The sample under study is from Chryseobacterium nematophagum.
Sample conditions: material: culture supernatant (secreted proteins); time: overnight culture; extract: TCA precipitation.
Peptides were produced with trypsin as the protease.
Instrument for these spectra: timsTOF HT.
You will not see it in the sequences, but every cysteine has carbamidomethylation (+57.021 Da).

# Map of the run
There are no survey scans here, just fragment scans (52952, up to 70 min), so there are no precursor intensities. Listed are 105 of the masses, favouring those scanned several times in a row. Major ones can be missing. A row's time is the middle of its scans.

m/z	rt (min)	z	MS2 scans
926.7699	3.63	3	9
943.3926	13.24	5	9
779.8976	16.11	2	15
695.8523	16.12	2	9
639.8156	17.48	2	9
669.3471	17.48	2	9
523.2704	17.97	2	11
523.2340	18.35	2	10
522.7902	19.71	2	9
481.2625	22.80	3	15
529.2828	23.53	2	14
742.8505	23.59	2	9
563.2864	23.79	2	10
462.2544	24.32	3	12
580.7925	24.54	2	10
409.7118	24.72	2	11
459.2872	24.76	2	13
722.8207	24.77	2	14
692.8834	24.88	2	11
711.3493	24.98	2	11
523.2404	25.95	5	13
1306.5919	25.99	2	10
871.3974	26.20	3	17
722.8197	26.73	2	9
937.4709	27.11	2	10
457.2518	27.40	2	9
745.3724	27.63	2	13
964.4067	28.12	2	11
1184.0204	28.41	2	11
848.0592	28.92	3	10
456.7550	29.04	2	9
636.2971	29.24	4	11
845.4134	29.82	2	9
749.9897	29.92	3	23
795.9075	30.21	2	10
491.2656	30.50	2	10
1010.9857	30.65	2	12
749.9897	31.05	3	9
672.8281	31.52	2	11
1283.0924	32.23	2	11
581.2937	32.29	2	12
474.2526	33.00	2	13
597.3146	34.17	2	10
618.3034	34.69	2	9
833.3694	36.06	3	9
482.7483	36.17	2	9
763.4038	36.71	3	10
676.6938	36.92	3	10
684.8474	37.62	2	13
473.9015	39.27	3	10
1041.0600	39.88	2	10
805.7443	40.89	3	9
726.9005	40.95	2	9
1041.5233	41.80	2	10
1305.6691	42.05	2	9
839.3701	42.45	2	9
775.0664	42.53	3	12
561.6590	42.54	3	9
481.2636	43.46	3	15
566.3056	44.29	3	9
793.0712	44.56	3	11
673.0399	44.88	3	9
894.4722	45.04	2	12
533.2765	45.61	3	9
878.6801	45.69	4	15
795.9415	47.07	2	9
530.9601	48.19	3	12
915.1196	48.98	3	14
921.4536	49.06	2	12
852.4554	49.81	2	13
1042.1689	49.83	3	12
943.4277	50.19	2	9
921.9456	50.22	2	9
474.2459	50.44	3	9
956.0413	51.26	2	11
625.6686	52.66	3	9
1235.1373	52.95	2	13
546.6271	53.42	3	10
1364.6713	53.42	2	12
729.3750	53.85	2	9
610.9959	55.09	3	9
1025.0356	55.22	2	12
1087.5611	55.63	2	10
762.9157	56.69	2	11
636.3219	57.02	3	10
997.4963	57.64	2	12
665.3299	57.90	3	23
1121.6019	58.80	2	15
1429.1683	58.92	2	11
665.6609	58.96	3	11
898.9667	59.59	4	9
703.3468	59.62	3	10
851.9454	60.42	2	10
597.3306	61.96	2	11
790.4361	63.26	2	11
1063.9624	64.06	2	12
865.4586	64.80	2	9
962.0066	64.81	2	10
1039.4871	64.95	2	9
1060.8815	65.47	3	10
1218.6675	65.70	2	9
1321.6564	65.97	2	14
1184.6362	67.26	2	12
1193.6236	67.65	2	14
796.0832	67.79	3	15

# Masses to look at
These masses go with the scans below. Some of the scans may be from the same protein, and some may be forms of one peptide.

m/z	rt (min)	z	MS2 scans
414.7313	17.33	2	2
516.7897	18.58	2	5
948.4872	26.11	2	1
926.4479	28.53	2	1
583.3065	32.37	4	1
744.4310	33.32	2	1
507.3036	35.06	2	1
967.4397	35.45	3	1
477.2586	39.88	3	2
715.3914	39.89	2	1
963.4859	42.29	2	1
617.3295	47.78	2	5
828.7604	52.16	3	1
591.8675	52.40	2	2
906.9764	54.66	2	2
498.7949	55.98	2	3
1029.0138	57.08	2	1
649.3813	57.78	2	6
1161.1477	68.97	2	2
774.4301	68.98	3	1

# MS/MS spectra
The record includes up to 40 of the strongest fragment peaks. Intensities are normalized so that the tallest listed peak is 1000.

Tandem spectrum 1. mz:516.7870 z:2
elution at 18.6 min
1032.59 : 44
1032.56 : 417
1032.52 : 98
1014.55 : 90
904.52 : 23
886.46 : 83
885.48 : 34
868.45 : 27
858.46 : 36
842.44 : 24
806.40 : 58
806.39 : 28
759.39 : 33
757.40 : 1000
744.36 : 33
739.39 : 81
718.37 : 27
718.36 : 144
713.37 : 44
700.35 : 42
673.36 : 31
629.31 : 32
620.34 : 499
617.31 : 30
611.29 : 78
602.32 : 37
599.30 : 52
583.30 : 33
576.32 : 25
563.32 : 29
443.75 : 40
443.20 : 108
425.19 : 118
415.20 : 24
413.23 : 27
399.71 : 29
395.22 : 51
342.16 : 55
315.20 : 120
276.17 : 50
Labelled peaks: {"315.20": "y3", "563.32": "y5", "620.34": "y6", "757.40": "y7", "885.48": "y8", "276.17": "b2", "413.23": "b3", "617.31": "b5", "718.36": "b6", "886.46": "b8", "602.32": "y6-H2O", "739.39": "y7-H2O", "395.22": "b3-H2O", "700.35": "b6-H2O", "868.45": "b8-H2O", "858.46": "a8", "1032.56": "p", "342.16": "HGF internal", "443.20": "HGFT internal"}
Interpretation: FKHGFTPAK
Match confidence: almost certain, 99%
Source protein: Uncharacterized protein (D1632_11750, A0A3M7L6T1)

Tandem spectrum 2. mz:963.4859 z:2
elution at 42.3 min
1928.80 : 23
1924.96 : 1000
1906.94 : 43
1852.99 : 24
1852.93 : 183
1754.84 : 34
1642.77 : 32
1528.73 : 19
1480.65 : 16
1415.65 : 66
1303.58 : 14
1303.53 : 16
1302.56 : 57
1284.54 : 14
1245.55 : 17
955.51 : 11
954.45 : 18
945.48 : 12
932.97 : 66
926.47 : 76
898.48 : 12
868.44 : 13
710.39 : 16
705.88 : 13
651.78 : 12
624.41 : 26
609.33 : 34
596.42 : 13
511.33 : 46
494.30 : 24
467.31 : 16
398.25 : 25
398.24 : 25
Labelled peaks: {"609.33": "y5", "710.39": "y6", "1245.55": "y11", "1302.56": "y12", "651.78": "y12(2+)", "1415.65": "y13", "1528.73": "y14", "1642.77": "y15", "398.24": "b4", "511.33": "b5", "624.41": "b6", "898.48": "b9", "1284.54": "y12-H2O", "926.47": "y17-NH3(2+)", "494.30": "b5-NH3", "596.42": "a6"}
Interpretation: GLINIIGGCCGTTPDHIK
Match confidence: almost certain, 99%
Source protein: Methionine synthase (D1632_04270, A0A3M7LGD3)

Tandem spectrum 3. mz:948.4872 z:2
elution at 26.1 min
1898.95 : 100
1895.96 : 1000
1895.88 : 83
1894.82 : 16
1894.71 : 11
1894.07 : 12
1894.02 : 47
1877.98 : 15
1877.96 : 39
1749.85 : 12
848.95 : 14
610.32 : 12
Labelled peaks: {"1749.85": "b15", "610.32": "b6-H2O", "1895.96": "p"}
Interpretation: AEVNTITYDKDKIEEK
Match confidence: about even, 60%
Source protein: DNA-directed RNA polymerase subunit omega (D1631_04140, A0A3M7LEW8), if the peptide is right

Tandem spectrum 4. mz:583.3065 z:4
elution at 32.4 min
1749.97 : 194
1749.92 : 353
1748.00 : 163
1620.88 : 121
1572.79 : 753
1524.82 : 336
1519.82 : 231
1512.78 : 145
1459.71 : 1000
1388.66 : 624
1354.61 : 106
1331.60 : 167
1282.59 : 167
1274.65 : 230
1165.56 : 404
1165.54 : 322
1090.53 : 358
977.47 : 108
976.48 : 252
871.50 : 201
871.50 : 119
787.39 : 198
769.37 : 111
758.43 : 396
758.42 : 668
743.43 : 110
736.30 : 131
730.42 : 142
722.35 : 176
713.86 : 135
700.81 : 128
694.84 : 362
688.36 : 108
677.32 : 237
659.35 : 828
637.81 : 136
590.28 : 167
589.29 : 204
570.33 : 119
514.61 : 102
Labelled peaks: {"637.81": "y11(2+)", "1388.66": "y12", "694.84": "y12(2+)", "1459.71": "y13", "1572.79": "y14", "659.35": "b5", "758.42": "b6", "871.50": "b7", "730.42": "a6"}
Interpretation: YRPEIVLANAIDDRHPDHAK
Match confidence: highly likely, 90%
Source protein: Bacillithiol biosynthesis deacetylase BshB1 (bshB1, A0A3M7L885)

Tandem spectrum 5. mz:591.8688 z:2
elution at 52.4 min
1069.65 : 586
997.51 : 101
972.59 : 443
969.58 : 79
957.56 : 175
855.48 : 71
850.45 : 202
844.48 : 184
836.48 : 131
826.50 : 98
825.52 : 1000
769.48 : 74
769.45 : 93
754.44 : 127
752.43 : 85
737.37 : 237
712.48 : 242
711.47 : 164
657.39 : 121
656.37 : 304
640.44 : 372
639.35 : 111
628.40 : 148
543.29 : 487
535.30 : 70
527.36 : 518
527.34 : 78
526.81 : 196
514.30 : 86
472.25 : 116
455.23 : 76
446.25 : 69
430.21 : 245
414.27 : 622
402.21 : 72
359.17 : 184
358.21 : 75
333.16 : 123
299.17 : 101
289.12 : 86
Labelled peaks: {"414.27": "y4", "527.36": "y5", "640.44": "y6", "711.47": "y7", "825.52": "y8", "972.59": "y9", "1069.65": "y10", "358.21": "b3", "472.25": "b4", "543.29": "b5", "656.37": "b6", "769.45": "b7", "526.81": "y10-NH3(2+)", "455.23": "b4-NH3", "639.35": "b6-NH3", "752.43": "b7-NH3", "299.17": "NAI internal", "333.16": "FNA internal", "359.17": "PFN internal", "430.21": "PFNA internal"}
Interpretation: LPFNAILPVAK
Match confidence: almost certain, 99%
Source protein: Uncharacterized protein (D1632_11750, A0A3M7L6T1)

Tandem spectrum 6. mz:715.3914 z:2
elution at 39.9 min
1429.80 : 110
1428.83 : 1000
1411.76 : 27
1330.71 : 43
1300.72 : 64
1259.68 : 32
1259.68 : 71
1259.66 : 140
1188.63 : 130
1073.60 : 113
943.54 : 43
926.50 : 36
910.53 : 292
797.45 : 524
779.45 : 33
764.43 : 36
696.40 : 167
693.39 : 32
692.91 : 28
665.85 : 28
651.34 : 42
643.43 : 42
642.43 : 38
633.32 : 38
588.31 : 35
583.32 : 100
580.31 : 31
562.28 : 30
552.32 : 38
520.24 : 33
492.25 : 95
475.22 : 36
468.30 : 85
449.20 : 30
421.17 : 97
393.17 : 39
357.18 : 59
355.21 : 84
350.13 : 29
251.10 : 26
Labelled peaks: {"355.21": "y3", "468.30": "y4", "583.32": "y5", "696.40": "y6", "797.45": "y7", "910.53": "y8", "1073.60": "y9", "1188.63": "y10", "1259.66": "y11", "1330.71": "y12", "665.85": "y12(2+)", "357.18": "b4", "520.24": "b5", "633.32": "b6", "779.45": "y7-H2O", "492.25": "a5", "350.13": "ADY internal", "421.17": "AADY internal"}
Interpretation: VAADYITLDLHAK
Match confidence: almost certain, 99%
Source protein: Adenine deaminase (ade, A0A3M7LA50)

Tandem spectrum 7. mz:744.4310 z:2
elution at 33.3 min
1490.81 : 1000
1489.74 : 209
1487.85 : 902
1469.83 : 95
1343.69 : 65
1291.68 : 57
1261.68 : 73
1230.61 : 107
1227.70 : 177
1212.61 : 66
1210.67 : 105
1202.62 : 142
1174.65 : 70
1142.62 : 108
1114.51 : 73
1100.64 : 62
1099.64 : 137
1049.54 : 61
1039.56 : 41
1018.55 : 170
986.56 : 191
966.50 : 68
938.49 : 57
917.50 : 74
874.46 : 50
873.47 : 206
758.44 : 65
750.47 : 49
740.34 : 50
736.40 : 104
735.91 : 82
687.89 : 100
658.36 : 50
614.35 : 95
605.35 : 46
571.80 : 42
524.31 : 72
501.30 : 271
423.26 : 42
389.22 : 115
Labelled peaks: {"501.30": "y4", "758.44": "y6", "873.47": "y7", "986.56": "y8", "1099.64": "y9", "1227.70": "y10", "614.35": "y10(2+)", "687.89": "y11(2+)", "389.22": "b3", "1210.67": "y10-NH3", "605.35": "y10-H2O(2+)", "735.91": "p-NH3(2+)", "1487.85": "p", "1100.64": "y9 13C"}
Interpretation: IFQLLDEKPEKK
Match confidence: almost certain, 99%
Source protein: Ferritin-like domain-containing protein (D1632_07570, A0A3M7LDP8)

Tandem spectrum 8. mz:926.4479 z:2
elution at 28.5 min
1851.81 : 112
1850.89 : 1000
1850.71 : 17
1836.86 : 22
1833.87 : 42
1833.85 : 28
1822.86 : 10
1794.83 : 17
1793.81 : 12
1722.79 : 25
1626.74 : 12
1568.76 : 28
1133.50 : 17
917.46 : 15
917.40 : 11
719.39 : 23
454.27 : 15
Labelled peaks: {"1133.50": "y10", "1626.74": "y15", "454.27": "b4", "719.39": "b7"}
Interpretation: KPIDGHAPGLMGEDMQR
Match confidence: about even, 60%
Source protein: Adenine deaminase (ade, A0A3M7LA50), if the peptide is right

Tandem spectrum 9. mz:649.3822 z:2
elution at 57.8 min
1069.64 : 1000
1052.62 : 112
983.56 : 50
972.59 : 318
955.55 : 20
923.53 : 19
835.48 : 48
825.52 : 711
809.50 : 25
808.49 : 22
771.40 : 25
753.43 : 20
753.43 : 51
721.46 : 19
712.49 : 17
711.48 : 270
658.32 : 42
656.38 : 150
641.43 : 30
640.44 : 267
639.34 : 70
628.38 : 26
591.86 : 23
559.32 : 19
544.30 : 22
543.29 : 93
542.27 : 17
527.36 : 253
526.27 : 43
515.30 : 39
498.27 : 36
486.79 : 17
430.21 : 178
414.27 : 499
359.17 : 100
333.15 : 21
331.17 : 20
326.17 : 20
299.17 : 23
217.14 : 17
Compared with scan 5, the neutral mass is about 115.03 Da heavier. The peaks in common include that scan's y4, y5, y6, y7, y8, y9 and y10. Moved by the same mass: scan 5's b5 to 658.32 (b6 here), b6 to 771.40 (b7 here).
Labelled peaks: {"414.27": "y4", "527.36": "y5", "640.44": "y6", "711.48": "y7", "825.52": "y8", "972.59": "y9", "486.79": "y9(2+)", "1069.64": "y10", "591.86": "y11(2+)", "326.17": "b3", "658.32": "b6", "771.40": "b7", "808.49": "y8-NH3", "955.55": "y9-NH3", "1052.62": "y10-NH3", "299.17": "NAI internal", "359.17": "PFN internal", "430.21": "PFNA internal", "543.29": "PFNAI internal", "656.38": "PFNAIL internal"}
Interpretation: DLPFNAILPVAK
Match confidence: almost certain, 99%
Source protein: Uncharacterized protein (D1632_11750, A0A3M7L6T1)

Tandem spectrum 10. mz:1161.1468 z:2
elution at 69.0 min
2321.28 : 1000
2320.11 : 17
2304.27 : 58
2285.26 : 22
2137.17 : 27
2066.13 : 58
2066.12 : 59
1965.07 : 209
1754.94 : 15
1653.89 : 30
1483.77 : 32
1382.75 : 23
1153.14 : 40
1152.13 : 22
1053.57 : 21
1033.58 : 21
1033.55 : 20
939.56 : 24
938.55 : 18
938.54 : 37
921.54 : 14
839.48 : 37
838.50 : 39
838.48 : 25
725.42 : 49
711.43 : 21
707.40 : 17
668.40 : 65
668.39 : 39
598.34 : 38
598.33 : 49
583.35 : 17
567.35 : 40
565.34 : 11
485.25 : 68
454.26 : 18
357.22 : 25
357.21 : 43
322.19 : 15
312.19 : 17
Labelled peaks: {"322.19": "y2", "485.25": "y3", "598.33": "y4", "711.43": "y5", "839.48": "y6", "938.55": "y7", "1053.57": "y8", "1382.75": "y11", "1483.77": "y12", "1653.89": "y14", "1754.94": "y15", "1965.07": "y17", "2066.12": "y18", "1033.55": "y18(2+)", "2137.17": "y19", "357.21": "b4", "454.26": "b5", "567.35": "b6", "668.39": "b7", "725.42": "b8", "838.50": "b9", "939.56": "b10", "707.40": "b8-H2O", "921.54": "b10-H2O", "1152.13": "p-H2O(2+)", "2321.28": "p", "583.35": "PITGLT internal"}
Interpretation: ALATPITGLTSLEDVQILYFR
Match confidence: almost certain, 99%
Source protein: Uncharacterized protein (D1632_11750, A0A3M7L6T1)

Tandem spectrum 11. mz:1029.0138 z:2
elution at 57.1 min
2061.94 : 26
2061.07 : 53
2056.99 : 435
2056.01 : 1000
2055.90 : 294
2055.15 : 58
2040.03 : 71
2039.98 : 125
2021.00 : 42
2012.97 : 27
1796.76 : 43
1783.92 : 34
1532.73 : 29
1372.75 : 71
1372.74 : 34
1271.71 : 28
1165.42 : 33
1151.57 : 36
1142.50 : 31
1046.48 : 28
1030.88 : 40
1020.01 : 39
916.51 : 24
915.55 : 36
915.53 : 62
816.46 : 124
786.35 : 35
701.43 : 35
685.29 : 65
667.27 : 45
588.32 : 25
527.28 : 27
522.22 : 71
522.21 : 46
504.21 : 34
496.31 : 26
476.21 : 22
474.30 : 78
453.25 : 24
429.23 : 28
Labelled peaks: {"474.30": "y4", "701.43": "y6", "816.46": "y7", "915.53": "y8", "1271.71": "y11", "1372.74": "y12", "1783.92": "y15", "522.22": "b5", "685.29": "b6", "1142.50": "b10", "504.21": "b5-H2O", "667.27": "b6-H2O", "1020.01": "p-H2O(2+)"}
Interpretation: TGDTFYTNELVDNILVSR
Match confidence: highly likely, 90%
Source protein: Alpha/beta hydrolase (D1631_01680, A0A3M7TBD0)

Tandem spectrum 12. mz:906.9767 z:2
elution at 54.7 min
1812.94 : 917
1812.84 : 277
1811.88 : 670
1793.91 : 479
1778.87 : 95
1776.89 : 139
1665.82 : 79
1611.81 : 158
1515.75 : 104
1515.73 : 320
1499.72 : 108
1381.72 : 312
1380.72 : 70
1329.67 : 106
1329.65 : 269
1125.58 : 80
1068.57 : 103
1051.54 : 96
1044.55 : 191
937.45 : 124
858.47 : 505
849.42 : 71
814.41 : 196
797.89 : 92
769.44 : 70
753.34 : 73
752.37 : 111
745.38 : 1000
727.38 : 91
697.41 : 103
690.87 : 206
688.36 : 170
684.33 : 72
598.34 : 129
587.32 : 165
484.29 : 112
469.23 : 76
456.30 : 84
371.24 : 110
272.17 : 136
Labelled peaks: {"272.17": "y2", "371.24": "y3", "587.32": "y5", "688.36": "y6", "745.38": "y7", "858.47": "y8", "1044.55": "y9", "1329.65": "y12", "1515.73": "y13", "484.29": "b4", "598.34": "b5", "1068.57": "b9", "1125.58": "b10", "727.38": "y7-H2O", "1611.81": "y14-NH3", "752.37": "b7-NH3", "1051.54": "b9-NH3", "1812.94": "p"}
Interpretation: LALWNGNWIGTSEVPR
Match confidence: almost certain, 99%
Source protein: Uncharacterized protein (D1632_11750, A0A3M7L6T1)

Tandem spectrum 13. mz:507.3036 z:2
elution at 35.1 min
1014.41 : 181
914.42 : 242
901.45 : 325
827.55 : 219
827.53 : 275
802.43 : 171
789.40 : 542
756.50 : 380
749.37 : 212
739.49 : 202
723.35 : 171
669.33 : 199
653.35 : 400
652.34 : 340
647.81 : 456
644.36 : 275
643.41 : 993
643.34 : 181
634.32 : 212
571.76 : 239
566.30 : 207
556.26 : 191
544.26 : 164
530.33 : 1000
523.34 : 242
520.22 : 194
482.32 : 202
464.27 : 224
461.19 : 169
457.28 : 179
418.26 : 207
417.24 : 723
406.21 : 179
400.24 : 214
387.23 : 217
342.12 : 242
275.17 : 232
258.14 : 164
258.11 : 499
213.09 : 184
Labelled peaks: {"275.17": "y2", "417.24": "y4", "530.33": "y5", "643.41": "y6", "756.50": "y7", "827.53": "y8", "258.11": "b3"}
Interpretation: DAALIIAAQK
Match confidence: almost certain, 99%
Source protein: Ferritin-like domain-containing protein (D1632_07570, A0A3M7LDP8)

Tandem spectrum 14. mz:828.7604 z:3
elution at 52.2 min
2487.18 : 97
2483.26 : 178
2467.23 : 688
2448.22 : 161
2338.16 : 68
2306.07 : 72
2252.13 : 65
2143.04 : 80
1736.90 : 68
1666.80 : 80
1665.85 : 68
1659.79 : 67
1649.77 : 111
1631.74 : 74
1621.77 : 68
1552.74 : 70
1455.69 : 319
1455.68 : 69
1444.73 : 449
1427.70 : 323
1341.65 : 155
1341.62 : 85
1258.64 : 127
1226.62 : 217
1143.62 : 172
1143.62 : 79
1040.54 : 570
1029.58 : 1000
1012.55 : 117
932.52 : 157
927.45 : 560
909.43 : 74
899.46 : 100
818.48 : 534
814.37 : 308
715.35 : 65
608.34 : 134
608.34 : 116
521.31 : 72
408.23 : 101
Labelled peaks: {"408.23": "y3", "521.31": "y4", "608.34": "y5", "818.48": "y7", "932.52": "y8", "1029.58": "y9", "1143.62": "y10", "1258.64": "y11", "1444.73": "y12", "2143.04": "y18", "814.37": "b7", "927.45": "b8", "1040.54": "b9", "1226.62": "b10", "1341.65": "b11", "1455.69": "b12", "1552.74": "b13", "1666.80": "b14", "2338.16": "b20", "1012.55": "y9-NH3", "1427.70": "y12-NH3", "1649.77": "b14-NH3", "899.46": "a8"}
Interpretation: NVKNDQDLIWDNPNPISLNFK
Match confidence: almost certain, 99%
Source protein: Uncharacterized protein (D1632_11750, A0A3M7L6T1)

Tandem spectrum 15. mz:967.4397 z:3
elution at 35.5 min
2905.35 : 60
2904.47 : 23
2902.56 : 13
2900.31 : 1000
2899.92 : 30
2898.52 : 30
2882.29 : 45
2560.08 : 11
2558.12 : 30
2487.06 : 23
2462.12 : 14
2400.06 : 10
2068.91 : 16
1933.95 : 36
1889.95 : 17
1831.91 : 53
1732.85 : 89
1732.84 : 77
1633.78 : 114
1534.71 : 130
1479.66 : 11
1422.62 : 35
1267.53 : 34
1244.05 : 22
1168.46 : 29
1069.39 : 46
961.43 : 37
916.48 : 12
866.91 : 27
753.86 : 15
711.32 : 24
Labelled peaks: {"1069.39": "y9", "1168.46": "y10", "1267.53": "y11", "1479.66": "y13", "2400.06": "y21", "2487.06": "y22", "1244.05": "y22(2+)", "2558.12": "y23", "711.32": "b14(2+)", "1534.71": "b15", "1633.78": "b16", "1732.85": "b17", "866.91": "b17(2+)", "1831.91": "b18", "916.48": "b18(2+)", "961.43": "p-H2O(3+)", "2900.31": "p"}
Interpretation: TGAIASCVAHDSHNIVVVGTNDEDMCK
Match confidence: highly likely, 90%
Source protein: Adenine deaminase (ade, A0A3M7LA50)

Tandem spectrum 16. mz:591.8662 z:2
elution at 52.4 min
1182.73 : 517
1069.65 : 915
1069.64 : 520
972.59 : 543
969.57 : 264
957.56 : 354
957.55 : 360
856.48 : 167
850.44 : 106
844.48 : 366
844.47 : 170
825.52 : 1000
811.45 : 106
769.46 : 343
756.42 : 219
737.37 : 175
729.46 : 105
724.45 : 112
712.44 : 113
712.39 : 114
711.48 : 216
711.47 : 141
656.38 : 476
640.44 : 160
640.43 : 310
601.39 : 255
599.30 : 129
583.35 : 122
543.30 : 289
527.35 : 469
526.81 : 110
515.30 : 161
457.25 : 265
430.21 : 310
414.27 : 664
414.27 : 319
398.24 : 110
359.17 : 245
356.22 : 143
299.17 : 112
Same precursor as scan 5 and at about the same time. The peaks in common include scan 5's b7, y4, y5, y6, y7, y8, y9 and y10.
Labelled peaks: {"414.27": "y4", "527.35": "y5", "640.44": "y6", "711.48": "y7", "825.52": "y8", "972.59": "y9", "1069.64": "y10", "543.30": "b5", "656.38": "b6", "769.46": "b7", "526.81": "y10-NH3(2+)", "515.30": "a5", "583.35": "p-NH3(2+)", "1182.73": "p", "430.21": "PFNA internal"}
Interpretation: LPFNAILPVAK
Match confidence: almost certain, 99%
Source protein: Uncharacterized protein (D1632_11750, A0A3M7L6T1)

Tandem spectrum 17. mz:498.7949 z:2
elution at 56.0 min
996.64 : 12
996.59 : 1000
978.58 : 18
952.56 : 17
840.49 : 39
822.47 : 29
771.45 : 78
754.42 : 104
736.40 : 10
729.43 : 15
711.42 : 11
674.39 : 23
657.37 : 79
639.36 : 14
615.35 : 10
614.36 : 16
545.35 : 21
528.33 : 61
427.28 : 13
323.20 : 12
Labelled peaks: nothing assigned
Interpretation: not identified

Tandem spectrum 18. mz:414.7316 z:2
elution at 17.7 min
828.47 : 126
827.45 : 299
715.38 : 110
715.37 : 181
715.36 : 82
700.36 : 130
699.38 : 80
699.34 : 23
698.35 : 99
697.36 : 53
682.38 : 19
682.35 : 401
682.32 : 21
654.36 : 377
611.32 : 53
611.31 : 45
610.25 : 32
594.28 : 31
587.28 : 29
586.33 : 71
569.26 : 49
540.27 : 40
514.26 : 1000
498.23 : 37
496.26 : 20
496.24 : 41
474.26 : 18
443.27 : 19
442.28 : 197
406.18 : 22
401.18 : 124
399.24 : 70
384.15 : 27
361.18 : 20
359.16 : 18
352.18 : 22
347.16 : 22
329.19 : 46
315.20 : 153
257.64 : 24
Labelled peaks: {"315.20": "y3", "586.33": "y5", "715.37": "y6", "399.24": "b3", "514.26": "b4", "257.64": "b4(2+)", "611.31": "b5", "682.35": "b6", "697.36": "y6-H2O", "698.35": "y6-NH3", "496.26": "b4-H2O", "594.28": "b5-NH3", "654.36": "a6", "401.18": "ERD internal"}
Interpretation: IERDPAK
Match confidence: almost certain, 99%
Source protein: Uncharacterized protein (D1632_11750, A0A3M7L6T1)

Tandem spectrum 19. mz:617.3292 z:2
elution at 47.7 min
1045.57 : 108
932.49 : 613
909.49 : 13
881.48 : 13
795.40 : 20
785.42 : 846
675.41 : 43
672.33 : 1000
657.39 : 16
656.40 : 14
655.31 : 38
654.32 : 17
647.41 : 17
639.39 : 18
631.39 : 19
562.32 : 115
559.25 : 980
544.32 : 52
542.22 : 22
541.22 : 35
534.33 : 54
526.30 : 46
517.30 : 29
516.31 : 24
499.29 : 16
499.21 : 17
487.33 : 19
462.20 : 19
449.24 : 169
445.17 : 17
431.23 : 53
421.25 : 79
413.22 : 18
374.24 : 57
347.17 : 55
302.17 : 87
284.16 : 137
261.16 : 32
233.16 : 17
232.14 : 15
Labelled peaks: nothing assigned
Interpretation: unidentified

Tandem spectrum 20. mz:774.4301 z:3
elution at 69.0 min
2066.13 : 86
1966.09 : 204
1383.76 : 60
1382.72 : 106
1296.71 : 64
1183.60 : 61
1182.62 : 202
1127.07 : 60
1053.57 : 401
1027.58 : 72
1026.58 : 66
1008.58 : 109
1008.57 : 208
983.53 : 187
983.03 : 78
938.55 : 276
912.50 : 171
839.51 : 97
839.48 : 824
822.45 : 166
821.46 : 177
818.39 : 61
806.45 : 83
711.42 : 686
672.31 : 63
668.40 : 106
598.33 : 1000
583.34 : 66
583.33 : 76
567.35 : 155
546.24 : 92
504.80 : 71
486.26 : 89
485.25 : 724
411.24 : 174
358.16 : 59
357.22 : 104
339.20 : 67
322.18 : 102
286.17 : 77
The same neutral mass as scan 10, in a different charge state and at about the same time. Recurring here: scan 10's y3, y4, y5, y6, y7, y8, y11 and y18.
Labelled peaks: {"322.18": "y2", "485.25": "y3", "598.33": "y4", "711.42": "y5", "839.48": "y6", "938.55": "y7", "1053.57": "y8", "1182.62": "y9", "1382.72": "y11", "983.03": "y17(2+)", "2066.13": "y18", "357.22": "b4", "567.35": "b6", "668.40": "b7", "1026.58": "b11", "1383.76": "b14", "822.45": "y6-NH3", "339.20": "b4-H2O", "1008.57": "b11-H2O", "358.16": "LED internal", "583.34": "PITGLT internal", "1027.58": "b11 13C"}
Interpretation: ALATPITGLTSLEDVQILYFR
Match confidence: almost certain, 99%
Source protein: Uncharacterized protein (D1632_11750, A0A3M7L6T1)

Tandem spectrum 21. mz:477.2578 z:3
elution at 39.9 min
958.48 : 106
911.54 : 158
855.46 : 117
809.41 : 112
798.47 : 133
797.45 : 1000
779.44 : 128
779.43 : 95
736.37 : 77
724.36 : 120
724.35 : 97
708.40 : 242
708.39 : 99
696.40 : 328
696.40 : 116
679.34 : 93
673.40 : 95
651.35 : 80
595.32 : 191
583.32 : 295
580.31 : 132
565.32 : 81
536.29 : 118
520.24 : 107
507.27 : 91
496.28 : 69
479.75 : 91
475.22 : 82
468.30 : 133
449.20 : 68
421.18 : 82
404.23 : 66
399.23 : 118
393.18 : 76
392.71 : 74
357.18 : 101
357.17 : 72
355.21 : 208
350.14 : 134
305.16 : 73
Same neutral mass as scan 6, in a different charge state and at about the same time. Recurring here: that scan's b4, b5, y3, y4, y5, y6 and y7.
Labelled peaks: {"355.21": "y3", "468.30": "y4", "583.32": "y5", "696.40": "y6", "797.45": "y7", "399.23": "y7(2+)", "357.18": "b4", "520.24": "b5", "565.32": "y5-H2O", "779.44": "y7-H2O", "350.14": "ADY internal", "421.18": "AADY internal"}
Interpretation: VAADYITLDLHAK
Match confidence: highly likely, 90%
Source protein: Adenine deaminase (ade, A0A3M7LA50)

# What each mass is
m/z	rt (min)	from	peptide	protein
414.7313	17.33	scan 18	IERDPAK	Uncharacterized protein (A0A3M7L6T1)
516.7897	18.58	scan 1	FKHGFTPAK	Uncharacterized protein (A0A3M7L6T1)
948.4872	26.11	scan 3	AEVNTITYDKDKIEEK (uncertain)	DNA-directed RNA polymerase subunit omega (A0A3M7LEW8), if the peptide is right
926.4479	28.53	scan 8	KPIDGHAPGLMGEDMQR (uncertain)	ade, if the peptide is right
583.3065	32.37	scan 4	YRPEIVLANAIDDRHPDHAK	bshB1
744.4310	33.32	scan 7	IFQLLDEKPEKK	Ferritin-like domain-containing protein (A0A3M7LDP8)
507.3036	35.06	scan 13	DAALIIAAQK	Ferritin-like domain-containing protein (A0A3M7LDP8)
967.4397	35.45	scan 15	TGAIASCVAHDSHNIVVVGTNDEDMCK	ade
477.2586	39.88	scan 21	VAADYITLDLHAK	ade
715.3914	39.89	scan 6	VAADYITLDLHAK	ade
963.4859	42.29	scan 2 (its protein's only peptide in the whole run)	GLINIIGGCCGTTPDHIK	Methionine synthase (A0A3M7LGD3) (rests on one peptide)
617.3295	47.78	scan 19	unknown	-
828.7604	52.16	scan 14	NVKNDQDLIWDNPNPISLNFK	Uncharacterized protein (A0A3M7L6T1)
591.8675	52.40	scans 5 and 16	LPFNAILPVAK	Uncharacterized protein (A0A3M7L6T1)
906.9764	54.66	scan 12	LALWNGNWIGTSEVPR	Uncharacterized protein (A0A3M7L6T1)
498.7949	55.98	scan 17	unknown	-
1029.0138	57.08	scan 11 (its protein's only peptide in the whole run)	TGDTFYTNELVDNILVSR	Alpha/beta hydrolase (A0A3M7TBD0) (rests on one peptide)
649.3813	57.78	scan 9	DLPFNAILPVAK	Uncharacterized protein (A0A3M7L6T1)
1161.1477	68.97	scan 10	ALATPITGLTSLEDVQILYFR	Uncharacterized protein (A0A3M7L6T1)
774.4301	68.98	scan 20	ALATPITGLTSLEDVQILYFR	Uncharacterized protein (A0A3M7L6T1)

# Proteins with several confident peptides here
- Scans 1, 5, 9, 10, 12, 14, 16, 18 and 20: 7 peptides of Uncharacterized protein (D1632_11750, A0A3M7L6T1). These scans cover residues 15-35, 41-82 and 216-238 of its 250 residues.
- Scans 6, 15 and 21: 2 peptides of Adenine deaminase (ade, A0A3M7LA50). These scans cover residues 420-446 and 485-497 of its 542 residues. Scan 8 may belong here too.
- Scans 7 and 13: 2 peptides of Ferritin-like domain-containing protein (D1632_07570, A0A3M7LDP8). These scans cover residues 73-84 and 111-120 of its 178 residues.